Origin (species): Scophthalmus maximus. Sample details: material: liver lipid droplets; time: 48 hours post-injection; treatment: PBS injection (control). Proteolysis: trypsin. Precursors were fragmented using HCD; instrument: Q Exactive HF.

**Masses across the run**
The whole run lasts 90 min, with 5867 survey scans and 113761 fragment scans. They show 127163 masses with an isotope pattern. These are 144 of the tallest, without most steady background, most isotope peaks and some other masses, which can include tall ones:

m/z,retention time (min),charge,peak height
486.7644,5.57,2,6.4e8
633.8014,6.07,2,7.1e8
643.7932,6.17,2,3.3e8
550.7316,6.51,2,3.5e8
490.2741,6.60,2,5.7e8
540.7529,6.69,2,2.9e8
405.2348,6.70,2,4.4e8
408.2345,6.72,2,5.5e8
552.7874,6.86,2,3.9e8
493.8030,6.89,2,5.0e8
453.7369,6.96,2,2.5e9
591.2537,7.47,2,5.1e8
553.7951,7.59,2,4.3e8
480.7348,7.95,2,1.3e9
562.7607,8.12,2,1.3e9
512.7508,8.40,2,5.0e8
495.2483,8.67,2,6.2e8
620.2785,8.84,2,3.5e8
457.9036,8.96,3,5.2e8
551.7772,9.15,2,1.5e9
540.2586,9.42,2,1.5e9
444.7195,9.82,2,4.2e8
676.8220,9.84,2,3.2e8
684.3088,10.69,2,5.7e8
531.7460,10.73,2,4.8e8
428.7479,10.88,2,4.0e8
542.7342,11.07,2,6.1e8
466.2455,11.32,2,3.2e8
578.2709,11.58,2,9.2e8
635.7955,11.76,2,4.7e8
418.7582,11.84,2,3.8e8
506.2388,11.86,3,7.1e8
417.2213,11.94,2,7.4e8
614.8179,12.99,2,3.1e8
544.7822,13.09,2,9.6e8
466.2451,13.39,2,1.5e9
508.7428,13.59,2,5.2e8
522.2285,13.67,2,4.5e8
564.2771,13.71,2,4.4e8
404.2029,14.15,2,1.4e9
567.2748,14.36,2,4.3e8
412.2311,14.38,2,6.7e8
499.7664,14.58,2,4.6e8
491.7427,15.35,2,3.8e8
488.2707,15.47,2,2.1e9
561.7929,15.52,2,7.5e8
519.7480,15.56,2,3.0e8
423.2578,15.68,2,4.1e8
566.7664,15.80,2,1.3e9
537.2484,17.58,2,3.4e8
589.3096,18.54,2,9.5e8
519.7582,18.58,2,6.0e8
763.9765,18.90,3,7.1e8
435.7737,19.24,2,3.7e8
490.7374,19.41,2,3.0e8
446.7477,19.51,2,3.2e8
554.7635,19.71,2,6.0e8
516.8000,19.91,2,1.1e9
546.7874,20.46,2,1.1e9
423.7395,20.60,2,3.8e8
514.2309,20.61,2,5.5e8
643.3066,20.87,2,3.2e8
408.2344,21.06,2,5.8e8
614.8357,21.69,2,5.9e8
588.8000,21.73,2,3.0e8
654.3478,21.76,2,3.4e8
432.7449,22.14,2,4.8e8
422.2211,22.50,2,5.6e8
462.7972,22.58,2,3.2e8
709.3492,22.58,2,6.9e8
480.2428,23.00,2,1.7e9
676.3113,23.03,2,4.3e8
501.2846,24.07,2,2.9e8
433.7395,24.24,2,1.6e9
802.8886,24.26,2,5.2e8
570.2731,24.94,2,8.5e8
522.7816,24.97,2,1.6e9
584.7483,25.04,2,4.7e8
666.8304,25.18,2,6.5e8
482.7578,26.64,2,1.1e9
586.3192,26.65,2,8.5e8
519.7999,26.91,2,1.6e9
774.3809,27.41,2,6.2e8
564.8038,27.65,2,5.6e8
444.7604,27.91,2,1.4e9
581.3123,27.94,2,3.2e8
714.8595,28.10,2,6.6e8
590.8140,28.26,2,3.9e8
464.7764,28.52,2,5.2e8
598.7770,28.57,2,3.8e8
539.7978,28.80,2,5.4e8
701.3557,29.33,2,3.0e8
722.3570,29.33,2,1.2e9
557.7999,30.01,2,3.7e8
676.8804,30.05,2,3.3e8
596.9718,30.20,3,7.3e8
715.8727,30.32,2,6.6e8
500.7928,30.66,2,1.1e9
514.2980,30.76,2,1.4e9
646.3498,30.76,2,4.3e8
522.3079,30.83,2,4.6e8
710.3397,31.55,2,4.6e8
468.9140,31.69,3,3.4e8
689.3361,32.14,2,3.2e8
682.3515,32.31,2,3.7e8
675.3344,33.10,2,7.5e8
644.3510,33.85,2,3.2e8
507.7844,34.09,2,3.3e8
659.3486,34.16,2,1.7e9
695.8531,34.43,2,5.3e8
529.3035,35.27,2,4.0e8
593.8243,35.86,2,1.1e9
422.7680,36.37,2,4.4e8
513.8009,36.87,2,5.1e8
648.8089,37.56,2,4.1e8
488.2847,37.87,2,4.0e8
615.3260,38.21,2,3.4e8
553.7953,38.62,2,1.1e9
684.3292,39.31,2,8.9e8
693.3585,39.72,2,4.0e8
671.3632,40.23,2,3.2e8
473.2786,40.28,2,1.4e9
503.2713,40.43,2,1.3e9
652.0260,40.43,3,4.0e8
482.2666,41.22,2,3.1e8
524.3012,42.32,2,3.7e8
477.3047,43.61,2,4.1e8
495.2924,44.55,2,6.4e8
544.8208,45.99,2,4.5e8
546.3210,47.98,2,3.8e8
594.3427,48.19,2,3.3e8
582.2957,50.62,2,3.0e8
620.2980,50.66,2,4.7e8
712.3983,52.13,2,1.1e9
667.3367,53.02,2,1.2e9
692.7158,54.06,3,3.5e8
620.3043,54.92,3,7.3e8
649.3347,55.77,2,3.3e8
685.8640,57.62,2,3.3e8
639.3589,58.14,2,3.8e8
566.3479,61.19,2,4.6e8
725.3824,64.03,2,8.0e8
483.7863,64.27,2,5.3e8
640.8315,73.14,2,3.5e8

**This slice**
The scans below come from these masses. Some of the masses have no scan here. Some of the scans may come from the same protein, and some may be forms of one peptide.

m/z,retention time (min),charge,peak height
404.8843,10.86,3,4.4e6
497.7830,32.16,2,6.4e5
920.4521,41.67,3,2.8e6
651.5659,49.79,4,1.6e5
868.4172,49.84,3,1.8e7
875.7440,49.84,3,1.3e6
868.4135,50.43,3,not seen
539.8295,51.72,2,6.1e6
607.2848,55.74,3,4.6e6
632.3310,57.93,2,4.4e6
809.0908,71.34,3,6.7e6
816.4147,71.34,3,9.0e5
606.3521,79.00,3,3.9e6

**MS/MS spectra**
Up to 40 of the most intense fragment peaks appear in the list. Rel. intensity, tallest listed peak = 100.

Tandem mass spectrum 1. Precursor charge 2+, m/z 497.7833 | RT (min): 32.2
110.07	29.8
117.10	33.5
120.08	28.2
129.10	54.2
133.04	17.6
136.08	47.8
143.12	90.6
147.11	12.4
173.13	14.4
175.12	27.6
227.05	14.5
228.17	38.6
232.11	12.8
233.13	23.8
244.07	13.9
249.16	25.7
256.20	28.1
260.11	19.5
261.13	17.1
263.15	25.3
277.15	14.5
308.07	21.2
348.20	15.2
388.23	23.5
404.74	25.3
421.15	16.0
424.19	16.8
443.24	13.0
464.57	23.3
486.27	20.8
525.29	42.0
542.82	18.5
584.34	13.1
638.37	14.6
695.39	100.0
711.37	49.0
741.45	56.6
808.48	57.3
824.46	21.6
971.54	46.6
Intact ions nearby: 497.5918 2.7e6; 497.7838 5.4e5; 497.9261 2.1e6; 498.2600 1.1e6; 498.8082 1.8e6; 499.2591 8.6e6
Suggested sequence: (cam)-ILGYISSGK
Certainty: 40%
Source protein: aldehyde dehydrogenase (NAD(+)) (LOC118302465, A0A8D3ED83), if the peptide is right
Annotation: [(147.11, "y1"), (711.37, "y7"), (824.46, "y8"), (129.10, "y1-H2O"), (486.27, "b4-H2O"), (143.12, "a1"), (256.20, "a2"), (136.08, "Y immonium")]

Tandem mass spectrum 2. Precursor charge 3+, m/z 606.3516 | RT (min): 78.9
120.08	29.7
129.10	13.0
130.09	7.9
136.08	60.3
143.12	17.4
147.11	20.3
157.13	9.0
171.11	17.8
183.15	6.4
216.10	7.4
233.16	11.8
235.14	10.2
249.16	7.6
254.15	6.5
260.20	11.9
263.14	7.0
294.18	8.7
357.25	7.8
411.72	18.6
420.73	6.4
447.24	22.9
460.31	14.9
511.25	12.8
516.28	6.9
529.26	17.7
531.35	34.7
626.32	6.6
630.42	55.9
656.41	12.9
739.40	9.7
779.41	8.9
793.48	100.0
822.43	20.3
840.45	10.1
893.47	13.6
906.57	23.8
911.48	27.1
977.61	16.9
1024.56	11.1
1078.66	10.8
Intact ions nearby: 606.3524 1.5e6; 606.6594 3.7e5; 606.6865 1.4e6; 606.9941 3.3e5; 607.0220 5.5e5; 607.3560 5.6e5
Suggested sequence: VAEQTPLTALYVASLIK
Certainty: 99%
Source protein: aldehyde dehydrogenase (NAD(+)) (LOC118302465, A0A8D3ED83)
Annotation: [(147.11, "y1"), (260.20, "y2"), (460.31, "y4"), (531.35, "y5"), (630.42, "y6"), (793.48, "y7"), (906.57, "y8"), (977.61, "y9"), (1078.66, "y10"), (171.11, "b2"), (529.26, "b5"), (626.32, "b6"), (739.40, "b7"), (840.45, "b8"), (911.48, "b9"), (1024.56, "b10"), (129.10, "y1-H2O"), (130.09, "y1-NH3"), (511.25, "b5-H2O"), (822.43, "b8-H2O"), (893.47, "b9-H2O"), (143.12, "a2"), (235.14, "YV-CO internal"), (263.14, "YV internal"), (136.08, "Y immonium")]

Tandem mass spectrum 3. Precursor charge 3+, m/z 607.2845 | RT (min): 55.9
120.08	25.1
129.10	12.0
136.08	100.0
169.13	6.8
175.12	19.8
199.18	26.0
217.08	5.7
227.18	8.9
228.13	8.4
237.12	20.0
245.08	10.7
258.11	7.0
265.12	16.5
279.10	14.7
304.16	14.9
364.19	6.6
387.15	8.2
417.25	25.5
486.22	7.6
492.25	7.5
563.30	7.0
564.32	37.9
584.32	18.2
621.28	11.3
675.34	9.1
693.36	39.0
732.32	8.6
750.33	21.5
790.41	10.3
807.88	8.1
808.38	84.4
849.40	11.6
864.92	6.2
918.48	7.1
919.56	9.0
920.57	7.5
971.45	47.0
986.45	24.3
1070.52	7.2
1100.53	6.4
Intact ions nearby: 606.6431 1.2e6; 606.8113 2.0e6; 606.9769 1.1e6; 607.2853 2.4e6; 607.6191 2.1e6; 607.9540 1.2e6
Suggested sequence: TYVQEEVYDEFLER
Certainty: 99%
Source protein: aldehyde dehydrogenase (NAD(+)) (LOC118302465, A0A8D3ED83)
Annotation: [(175.12, "y1"), (304.16, "y2"), (417.25, "y3"), (564.32, "y4"), (693.36, "y5"), (808.38, "y6"), (971.45, "y7"), (486.22, "y7++"), (1070.52, "y8"), (265.12, "b2"), (364.19, "b3"), (621.28, "b5"), (750.33, "b6"), (849.40, "b7"), (675.34, "y5-H2O"), (732.32, "b6-H2O"), (237.12, "a2"), (217.08, "DE-CO internal"), (228.13, "VQ internal"), (245.08, "DE internal"), (258.11, "QE internal"), (279.10, "YD internal"), (387.15, "QEE internal"), (120.08, "F immonium"), (136.08, "Y immonium")]

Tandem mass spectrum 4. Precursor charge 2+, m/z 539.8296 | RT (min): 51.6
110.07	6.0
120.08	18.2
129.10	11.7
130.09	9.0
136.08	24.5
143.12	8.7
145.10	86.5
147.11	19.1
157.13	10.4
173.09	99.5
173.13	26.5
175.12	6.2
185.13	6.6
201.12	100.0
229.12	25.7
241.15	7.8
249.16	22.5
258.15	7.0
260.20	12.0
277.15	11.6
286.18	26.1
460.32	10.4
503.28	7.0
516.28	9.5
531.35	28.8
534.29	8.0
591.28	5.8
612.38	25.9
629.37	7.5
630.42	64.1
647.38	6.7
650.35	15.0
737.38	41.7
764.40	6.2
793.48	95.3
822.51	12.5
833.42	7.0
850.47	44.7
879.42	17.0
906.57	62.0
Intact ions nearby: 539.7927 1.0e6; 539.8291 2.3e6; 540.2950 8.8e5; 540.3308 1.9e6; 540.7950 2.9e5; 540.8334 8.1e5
Compared with scan 2, the neutral mass is about 738.39 Da lighter. The peaks in common include that scan's y1, y2, y4, y5, y6, y7 and y8. Moved by the same mass: scan 2's b9 to 173.09 (b2 here), b10 to 286.18 (b3 here).
Suggested sequence: TALYVASLIK
Certainty: 99%
Source protein: aldehyde dehydrogenase (NAD(+)) (LOC118302465, A0A8D3ED83)
Annotation: [(147.11, "y1"), (260.20, "y2"), (460.32, "y4"), (531.35, "y5"), (630.42, "y6"), (793.48, "y7"), (906.57, "y8"), (173.09, "b2"), (286.18, "b3"), (129.10, "y1-H2O"), (130.09, "y1-NH3"), (145.10, "a2"), (157.13, "AL-CO internal"), (173.13, "SL-CO internal"), (185.13, "AL internal"), (201.12, "SL internal"), (249.16, "LY-CO internal"), (258.15, "VAS internal"), (277.15, "LY internal"), (136.08, "Y immonium")]

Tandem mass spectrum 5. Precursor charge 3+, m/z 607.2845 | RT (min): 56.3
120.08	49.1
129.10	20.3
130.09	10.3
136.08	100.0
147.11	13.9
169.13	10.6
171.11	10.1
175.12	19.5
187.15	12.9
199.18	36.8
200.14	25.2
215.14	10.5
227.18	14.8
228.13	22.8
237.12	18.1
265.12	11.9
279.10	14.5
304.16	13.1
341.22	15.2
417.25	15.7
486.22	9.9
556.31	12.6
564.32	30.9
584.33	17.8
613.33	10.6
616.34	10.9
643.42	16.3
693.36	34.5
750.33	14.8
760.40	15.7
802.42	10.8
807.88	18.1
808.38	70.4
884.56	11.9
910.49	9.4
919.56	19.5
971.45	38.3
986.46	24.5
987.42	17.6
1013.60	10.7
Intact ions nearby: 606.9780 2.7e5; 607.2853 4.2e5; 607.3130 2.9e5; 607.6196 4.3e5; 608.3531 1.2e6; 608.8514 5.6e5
The same precursor as scan 3 and at about the same time. The peaks in common include scan 3's y1, y2, y3, y4, y5, y6, y7 and y7++.
Suggested sequence: TYVQEEVYDEFLER
Certainty: 99%
Source protein: aldehyde dehydrogenase (NAD(+)) (LOC118302465, A0A8D3ED83)
Annotation: [(175.12, "y1"), (304.16, "y2"), (417.25, "y3"), (564.32, "y4"), (693.36, "y5"), (808.38, "y6"), (971.45, "y7"), (486.22, "y7++"), (265.12, "b2"), (750.33, "b6"), (237.12, "a2"), (200.14, "VQ-CO internal"), (228.13, "VQ internal"), (279.10, "YD internal"), (120.08, "F immonium"), (136.08, "Y immonium")]

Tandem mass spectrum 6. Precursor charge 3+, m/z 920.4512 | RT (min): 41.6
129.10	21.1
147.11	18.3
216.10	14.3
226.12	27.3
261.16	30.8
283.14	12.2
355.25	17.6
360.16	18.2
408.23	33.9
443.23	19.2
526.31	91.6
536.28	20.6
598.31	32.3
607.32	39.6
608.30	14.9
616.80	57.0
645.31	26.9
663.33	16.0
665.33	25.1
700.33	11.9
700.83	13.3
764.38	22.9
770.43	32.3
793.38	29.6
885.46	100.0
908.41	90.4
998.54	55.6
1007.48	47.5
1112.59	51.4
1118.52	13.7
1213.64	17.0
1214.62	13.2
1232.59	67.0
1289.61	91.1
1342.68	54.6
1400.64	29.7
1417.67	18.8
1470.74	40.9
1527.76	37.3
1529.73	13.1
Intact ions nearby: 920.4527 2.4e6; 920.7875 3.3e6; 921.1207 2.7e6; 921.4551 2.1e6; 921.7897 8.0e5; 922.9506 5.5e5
Suggested sequence: RVVGNPFDLNTEQGPQVDQEQFNK
Certainty: 99%
Source protein: aldehyde dehydrogenase (NAD(+)) (LOC118302465, A0A8D3ED83)
Annotation: [(147.11, "y1"), (261.16, "y2"), (408.23, "y3"), (536.28, "y4"), (665.33, "y5"), (793.38, "y6"), (908.41, "y7"), (1007.48, "y8"), (1232.59, "y10"), (616.80, "y10++"), (1289.61, "y11"), (645.31, "y11++"), (1417.67, "y12"), (355.25, "b3"), (526.31, "b5"), (770.43, "b7"), (885.46, "b8"), (443.23, "b8++"), (998.54, "b9"), (1112.59, "b10"), (1213.64, "b11"), (607.32, "b11++"), (1342.68, "b12"), (1470.74, "b13"), (1527.76, "b14"), (764.38, "b14++"), (129.10, "y1-H2O"), (1118.52, "y9-NH3"), (1400.64, "y12-NH3"), (700.33, "y12-H2O++"), (598.31, "b11-H2O++"), (663.33, "b12-NH3++"), (216.10, "NT internal"), (226.12, "PQ internal"), (283.14, "QGP internal"), (360.16, "PFD internal"), (700.83, "y12-H2O++ M+1")]

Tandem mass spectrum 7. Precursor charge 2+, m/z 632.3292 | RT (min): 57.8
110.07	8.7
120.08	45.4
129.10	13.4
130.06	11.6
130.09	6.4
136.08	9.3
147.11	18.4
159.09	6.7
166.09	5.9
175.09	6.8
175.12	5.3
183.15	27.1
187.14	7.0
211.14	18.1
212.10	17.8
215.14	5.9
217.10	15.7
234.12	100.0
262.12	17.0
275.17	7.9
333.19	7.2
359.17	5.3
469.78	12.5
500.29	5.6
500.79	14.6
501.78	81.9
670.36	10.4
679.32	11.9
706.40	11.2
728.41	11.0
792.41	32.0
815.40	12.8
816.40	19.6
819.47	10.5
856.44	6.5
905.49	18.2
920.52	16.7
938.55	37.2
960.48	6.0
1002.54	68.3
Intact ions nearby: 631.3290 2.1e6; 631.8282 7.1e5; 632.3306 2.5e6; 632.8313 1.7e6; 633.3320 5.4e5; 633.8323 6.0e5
Suggested sequence: NFPLLM(ox)QAWK
Certainty: 99%
Source protein: aldehyde dehydrogenase (NAD(+)) (LOC118302465, A0A8D3ED83)
Annotation: [(147.11, "y1"), (333.19, "y2"), (679.32, "y5"), (792.41, "y6"), (905.49, "y7"), (1002.54, "y8"), (501.78, "y8++"), (262.12, "b2"), (359.17, "b3"), (129.10, "y1-H2O"), (130.09, "y1-NH3"), (728.41, "y6-CH4SO"), (938.55, "y8-CH4SO"), (469.78, "y8-CH4SO++"), (234.12, "a2"), (183.15, "PL-CO internal"), (211.14, "PL internal"), (670.36, "PLLM(ox)QA internal"), (120.08, "F immonium"), (159.09, "W immonium")]

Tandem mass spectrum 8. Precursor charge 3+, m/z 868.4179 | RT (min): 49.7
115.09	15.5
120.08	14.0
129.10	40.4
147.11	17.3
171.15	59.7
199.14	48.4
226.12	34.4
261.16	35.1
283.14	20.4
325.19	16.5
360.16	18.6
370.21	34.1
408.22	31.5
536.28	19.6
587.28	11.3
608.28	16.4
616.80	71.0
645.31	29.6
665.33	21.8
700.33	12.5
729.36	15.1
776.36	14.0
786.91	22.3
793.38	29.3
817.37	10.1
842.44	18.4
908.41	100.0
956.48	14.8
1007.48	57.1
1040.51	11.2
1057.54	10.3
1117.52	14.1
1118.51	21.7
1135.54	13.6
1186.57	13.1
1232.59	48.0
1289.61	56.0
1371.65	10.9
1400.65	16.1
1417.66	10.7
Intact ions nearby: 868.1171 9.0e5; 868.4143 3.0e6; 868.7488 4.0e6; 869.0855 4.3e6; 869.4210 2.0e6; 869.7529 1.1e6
Against scan 6, the neutral mass is about 156.10 Da lighter. Shared peaks include that scan's y6, y7, y8, y10, y10++, y11, y11++ and y12. Shifted by that mass: scan 6's b3 to 199.14 (b2 here), b5 to 370.21 (b4 here), b8 to 729.36 (b7 here), b9 to 842.44 (b8 here), b10 to 956.48 (b9 here).
Suggested sequence: VVGNPFDLNTEQGPQVDQEQFNK
Certainty: 99%
Source protein: aldehyde dehydrogenase (NAD(+)) (LOC118302465, A0A8D3ED83)
Annotation: [(147.11, "y1"), (261.16, "y2"), (408.22, "y3"), (536.28, "y4"), (665.33, "y5"), (793.38, "y6"), (908.41, "y7"), (1007.48, "y8"), (1135.54, "y9"), (1232.59, "y10"), (616.80, "y10++"), (1289.61, "y11"), (645.31, "y11++"), (1417.66, "y12"), (1117.52, "y19++"), (199.14, "b2"), (370.21, "b4"), (729.36, "b7"), (842.44, "b8"), (956.48, "b9"), (1186.57, "b11"), (1371.65, "b13"), (129.10, "y1-H2O"), (776.36, "y6-NH3"), (1118.51, "y9-NH3"), (608.28, "y10-NH3++"), (1400.65, "y12-NH3"), (700.33, "y12-H2O++"), (1040.51, "b10-NH3"), (171.15, "a2"), (226.12, "PQ internal"), (283.14, "QGP internal"), (325.19, "PQV internal"), (360.16, "PFD internal"), (587.28, "PFDLN internal"), (120.08, "F immonium")]

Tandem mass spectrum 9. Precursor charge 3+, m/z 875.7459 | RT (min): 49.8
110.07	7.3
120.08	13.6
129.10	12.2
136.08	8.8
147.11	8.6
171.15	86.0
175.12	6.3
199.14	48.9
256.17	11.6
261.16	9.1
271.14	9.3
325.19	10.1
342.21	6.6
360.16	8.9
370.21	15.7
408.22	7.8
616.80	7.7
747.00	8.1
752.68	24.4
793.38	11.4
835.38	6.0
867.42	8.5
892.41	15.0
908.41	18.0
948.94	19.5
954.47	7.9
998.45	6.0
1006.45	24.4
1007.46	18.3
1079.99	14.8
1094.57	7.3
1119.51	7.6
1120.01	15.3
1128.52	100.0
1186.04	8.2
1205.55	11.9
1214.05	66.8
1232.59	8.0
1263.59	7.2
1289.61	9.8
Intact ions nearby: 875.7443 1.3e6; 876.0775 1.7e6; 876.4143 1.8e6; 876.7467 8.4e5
Against scan 8, the neutral mass is about 21.98 Da heavier. Shared peaks include scan 8's y2, y3, y6, y7, y8, y10, y10++ and y11. Moved by the same mass, divided by the ion's charge: that scan's y19++ to 1128.52.
Suggested sequence: VVGNPFDLNTEQGPQVDQEQFNK with a sodium ion in place of a proton (+21.982 Da); the site is not settled
Certainty: 90%
Source protein: aldehyde dehydrogenase (NAD(+)) (LOC118302465, A0A8D3ED83)
Annotation: [(147.11, "y1"), (261.16, "y2"), (408.22, "y3"), (793.38, "y6"), (908.41, "y7"), (1007.46, "y8"), (1232.59, "y10"), (616.80, "y10++"), (1289.61, "y11"), (835.38, "y14++"), (892.41, "y15++"), (948.94, "y16++"), (1006.45, "y17++"), (1079.99, "y18++"), (1128.52, "y19++"), (1214.05, "y21++"), (1263.59, "y22++"), (199.14, "b2"), (256.17, "b3"), (370.21, "b4"), (129.10, "y1-H2O"), (1119.51, "y19-H2O++"), (1120.01, "y19-NH3++"), (1205.55, "y21-NH3++"), (171.15, "a2"), (342.21, "a4"), (271.14, "VGN internal"), (325.19, "PQV internal"), (360.16, "PFD internal"), (120.08, "F immonium")]

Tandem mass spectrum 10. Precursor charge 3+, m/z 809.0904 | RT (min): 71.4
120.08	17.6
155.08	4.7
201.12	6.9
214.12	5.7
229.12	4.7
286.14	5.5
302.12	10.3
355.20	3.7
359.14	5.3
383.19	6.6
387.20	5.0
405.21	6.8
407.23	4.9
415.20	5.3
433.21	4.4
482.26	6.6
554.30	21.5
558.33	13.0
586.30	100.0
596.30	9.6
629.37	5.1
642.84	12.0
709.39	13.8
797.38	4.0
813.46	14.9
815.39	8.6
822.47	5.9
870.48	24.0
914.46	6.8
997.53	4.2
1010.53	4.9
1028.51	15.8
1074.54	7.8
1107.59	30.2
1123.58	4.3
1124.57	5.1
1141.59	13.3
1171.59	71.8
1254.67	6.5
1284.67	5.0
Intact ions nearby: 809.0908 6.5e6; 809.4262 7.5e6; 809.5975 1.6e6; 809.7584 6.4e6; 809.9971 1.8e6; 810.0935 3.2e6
Suggested sequence: EVGFPEGVVNILPGM(ox)GPSAGAAIAR
Certainty: 99%
Source protein: aldehyde dehydrogenase (NAD(+)) (LOC118302465, A0A8D3ED83)
Annotation: [(558.33, "y6"), (629.37, "y7"), (813.46, "y9"), (407.23, "y9++"), (870.48, "y10"), (1074.54, "y12"), (1171.59, "y13"), (586.30, "y13++"), (1284.67, "y14"), (642.84, "y14++"), (229.12, "b2"), (286.14, "b3"), (433.21, "b4"), (815.39, "b8"), (914.46, "b9"), (1028.51, "b10"), (1141.59, "b11"), (1254.67, "b12"), (1107.59, "y13-CH4SO"), (554.30, "y13-CH4SO++"), (415.20, "b4-H2O"), (797.38, "b8-H2O"), (1123.58, "b11-H2O"), (1124.57, "b11-NH3"), (201.12, "a2"), (405.21, "a4"), (155.08, "PG internal"), (214.12, "VN internal"), (302.12, "PGM(ox) internal"), (359.14, "PGM(ox)G internal"), (383.19, "PEGV internal"), (482.26, "PEGVV internal"), (596.30, "PEGVVN internal"), (120.08, "F immonium")]

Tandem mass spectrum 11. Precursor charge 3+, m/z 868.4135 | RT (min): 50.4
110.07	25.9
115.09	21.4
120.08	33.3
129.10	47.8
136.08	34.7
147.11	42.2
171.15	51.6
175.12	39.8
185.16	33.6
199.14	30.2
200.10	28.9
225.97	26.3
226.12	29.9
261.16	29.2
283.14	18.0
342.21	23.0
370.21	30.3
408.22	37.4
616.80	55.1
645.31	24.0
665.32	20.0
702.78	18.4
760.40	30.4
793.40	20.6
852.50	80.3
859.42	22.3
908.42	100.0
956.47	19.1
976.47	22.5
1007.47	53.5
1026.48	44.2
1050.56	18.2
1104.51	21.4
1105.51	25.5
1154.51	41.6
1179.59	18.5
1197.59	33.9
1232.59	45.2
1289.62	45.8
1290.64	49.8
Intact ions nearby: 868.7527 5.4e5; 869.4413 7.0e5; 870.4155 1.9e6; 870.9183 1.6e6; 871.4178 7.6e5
Same precursor as scan 8. The peaks in common include scan 8's y5, y6, y7, y8, y10, y10++, y11 and y11++.
Suggested sequence: VVGNPFDLNTEQGPQVDQEQFNK
Certainty: 99%
Source protein: aldehyde dehydrogenase (NAD(+)) (LOC118302465, A0A8D3ED83)
Annotation: [(147.11, "y1"), (261.16, "y2"), (408.22, "y3"), (665.32, "y5"), (793.40, "y6"), (908.42, "y7"), (1007.47, "y8"), (1232.59, "y10"), (616.80, "y10++"), (1289.62, "y11"), (645.31, "y11++"), (199.14, "b2"), (370.21, "b4"), (129.10, "y1-H2O"), (171.15, "a2"), (226.12, "PQ internal"), (283.14, "QGP internal"), (120.08, "F immonium")]

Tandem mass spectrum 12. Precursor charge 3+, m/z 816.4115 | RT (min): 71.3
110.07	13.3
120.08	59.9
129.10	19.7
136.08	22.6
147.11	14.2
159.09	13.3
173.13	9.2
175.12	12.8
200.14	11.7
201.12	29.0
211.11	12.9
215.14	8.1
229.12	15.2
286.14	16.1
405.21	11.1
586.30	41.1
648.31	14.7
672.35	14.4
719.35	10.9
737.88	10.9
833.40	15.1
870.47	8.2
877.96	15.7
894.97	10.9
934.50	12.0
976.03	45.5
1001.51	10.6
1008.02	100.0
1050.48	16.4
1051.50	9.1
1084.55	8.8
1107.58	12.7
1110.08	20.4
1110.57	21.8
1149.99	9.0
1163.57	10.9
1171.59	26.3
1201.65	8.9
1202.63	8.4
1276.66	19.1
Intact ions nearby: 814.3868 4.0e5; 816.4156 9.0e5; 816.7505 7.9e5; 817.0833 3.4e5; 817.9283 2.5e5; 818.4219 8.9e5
Suggested sequence: EVGFPEGVVNILPGM(ox)GPSAGAAIAR plus a sodium ion in place of a proton (+21.982 Da), site not determined
Certainty: 20%
Also possible: EVGFPEGVVNILP(ox)GMGPSAGAAIAR and a sodium ion in place of a proton (+21.982 Da), position not fixed by the fragments (confidence 20%)
Source protein: aldehyde dehydrogenase (NAD(+)) (LOC118302465, A0A8D3ED83), if the peptide is right
Annotation, assuming the first: [(175.12, "y1"), (870.47, "y10"), (1171.59, "y13"), (586.30, "y13++"), (1008.02, "y21++"), (1110.08, "y23++"), (229.12, "b2"), (286.14, "b3"), (1050.48, "b10"), (1163.57, "b11"), (1276.66, "b12"), (976.03, "y21-CH4SO++"), (211.11, "b2-H2O"), (201.12, "a2"), (120.08, "F immonium")]

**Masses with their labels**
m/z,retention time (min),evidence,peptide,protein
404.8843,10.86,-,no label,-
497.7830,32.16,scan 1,(cam)-ILGYISSGK (only a guess),"aldehyde dehydrogenase (NAD(+)) (A0A8D3ED83), if the peptide is right"
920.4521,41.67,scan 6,RVVGNPFDLNTEQGPQVDQEQFNK,aldehyde dehydrogenase (NAD(+)) (A0A8D3ED83)
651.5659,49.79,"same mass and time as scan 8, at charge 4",VVGNPFDLNTEQGPQVDQEQFNK,aldehyde dehydrogenase (NAD(+)) (A0A8D3ED83)
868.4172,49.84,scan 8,VVGNPFDLNTEQGPQVDQEQFNK,aldehyde dehydrogenase (NAD(+)) (A0A8D3ED83)
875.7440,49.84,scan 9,VVGNPFDLNTEQGPQVDQEQFNK with a sodium ion in place of a proton (+21.982 Da); the site is not settled,aldehyde dehydrogenase (NAD(+)) (A0A8D3ED83)
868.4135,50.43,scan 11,VVGNPFDLNTEQGPQVDQEQFNK,aldehyde dehydrogenase (NAD(+)) (A0A8D3ED83)
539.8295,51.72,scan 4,TALYVASLIK,aldehyde dehydrogenase (NAD(+)) (A0A8D3ED83)
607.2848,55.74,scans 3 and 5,TYVQEEVYDEFLER,aldehyde dehydrogenase (NAD(+)) (A0A8D3ED83)
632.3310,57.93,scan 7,NFPLLM(ox)QAWK,aldehyde dehydrogenase (NAD(+)) (A0A8D3ED83)
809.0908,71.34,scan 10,EVGFPEGVVNILPGM(ox)GPSAGAAIAR,aldehyde dehydrogenase (NAD(+)) (A0A8D3ED83)
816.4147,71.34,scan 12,EVGFPEGVVNILPGM(ox)GPSAGAAIAR with a sodium ion in place of a proton (+21.982 Da); the site is not settled (only a guess),"aldehyde dehydrogenase (NAD(+)) (A0A8D3ED83), if the peptide is right"
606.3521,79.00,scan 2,VAEQTPLTALYVASLIK,aldehyde dehydrogenase (NAD(+)) (A0A8D3ED83)

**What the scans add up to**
- Scans 2, 3, 4, 5, 6, 7, 8, 9, 10 and 11: 7 peptides of aldehyde dehydrogenase (NAD(+)) (LOC118302465, A0A8D3ED83). These scans cover residues 192-201, 216-257, 331-344 and 352-375 of its 523 residues. Scans 1 and 12 may belong here too.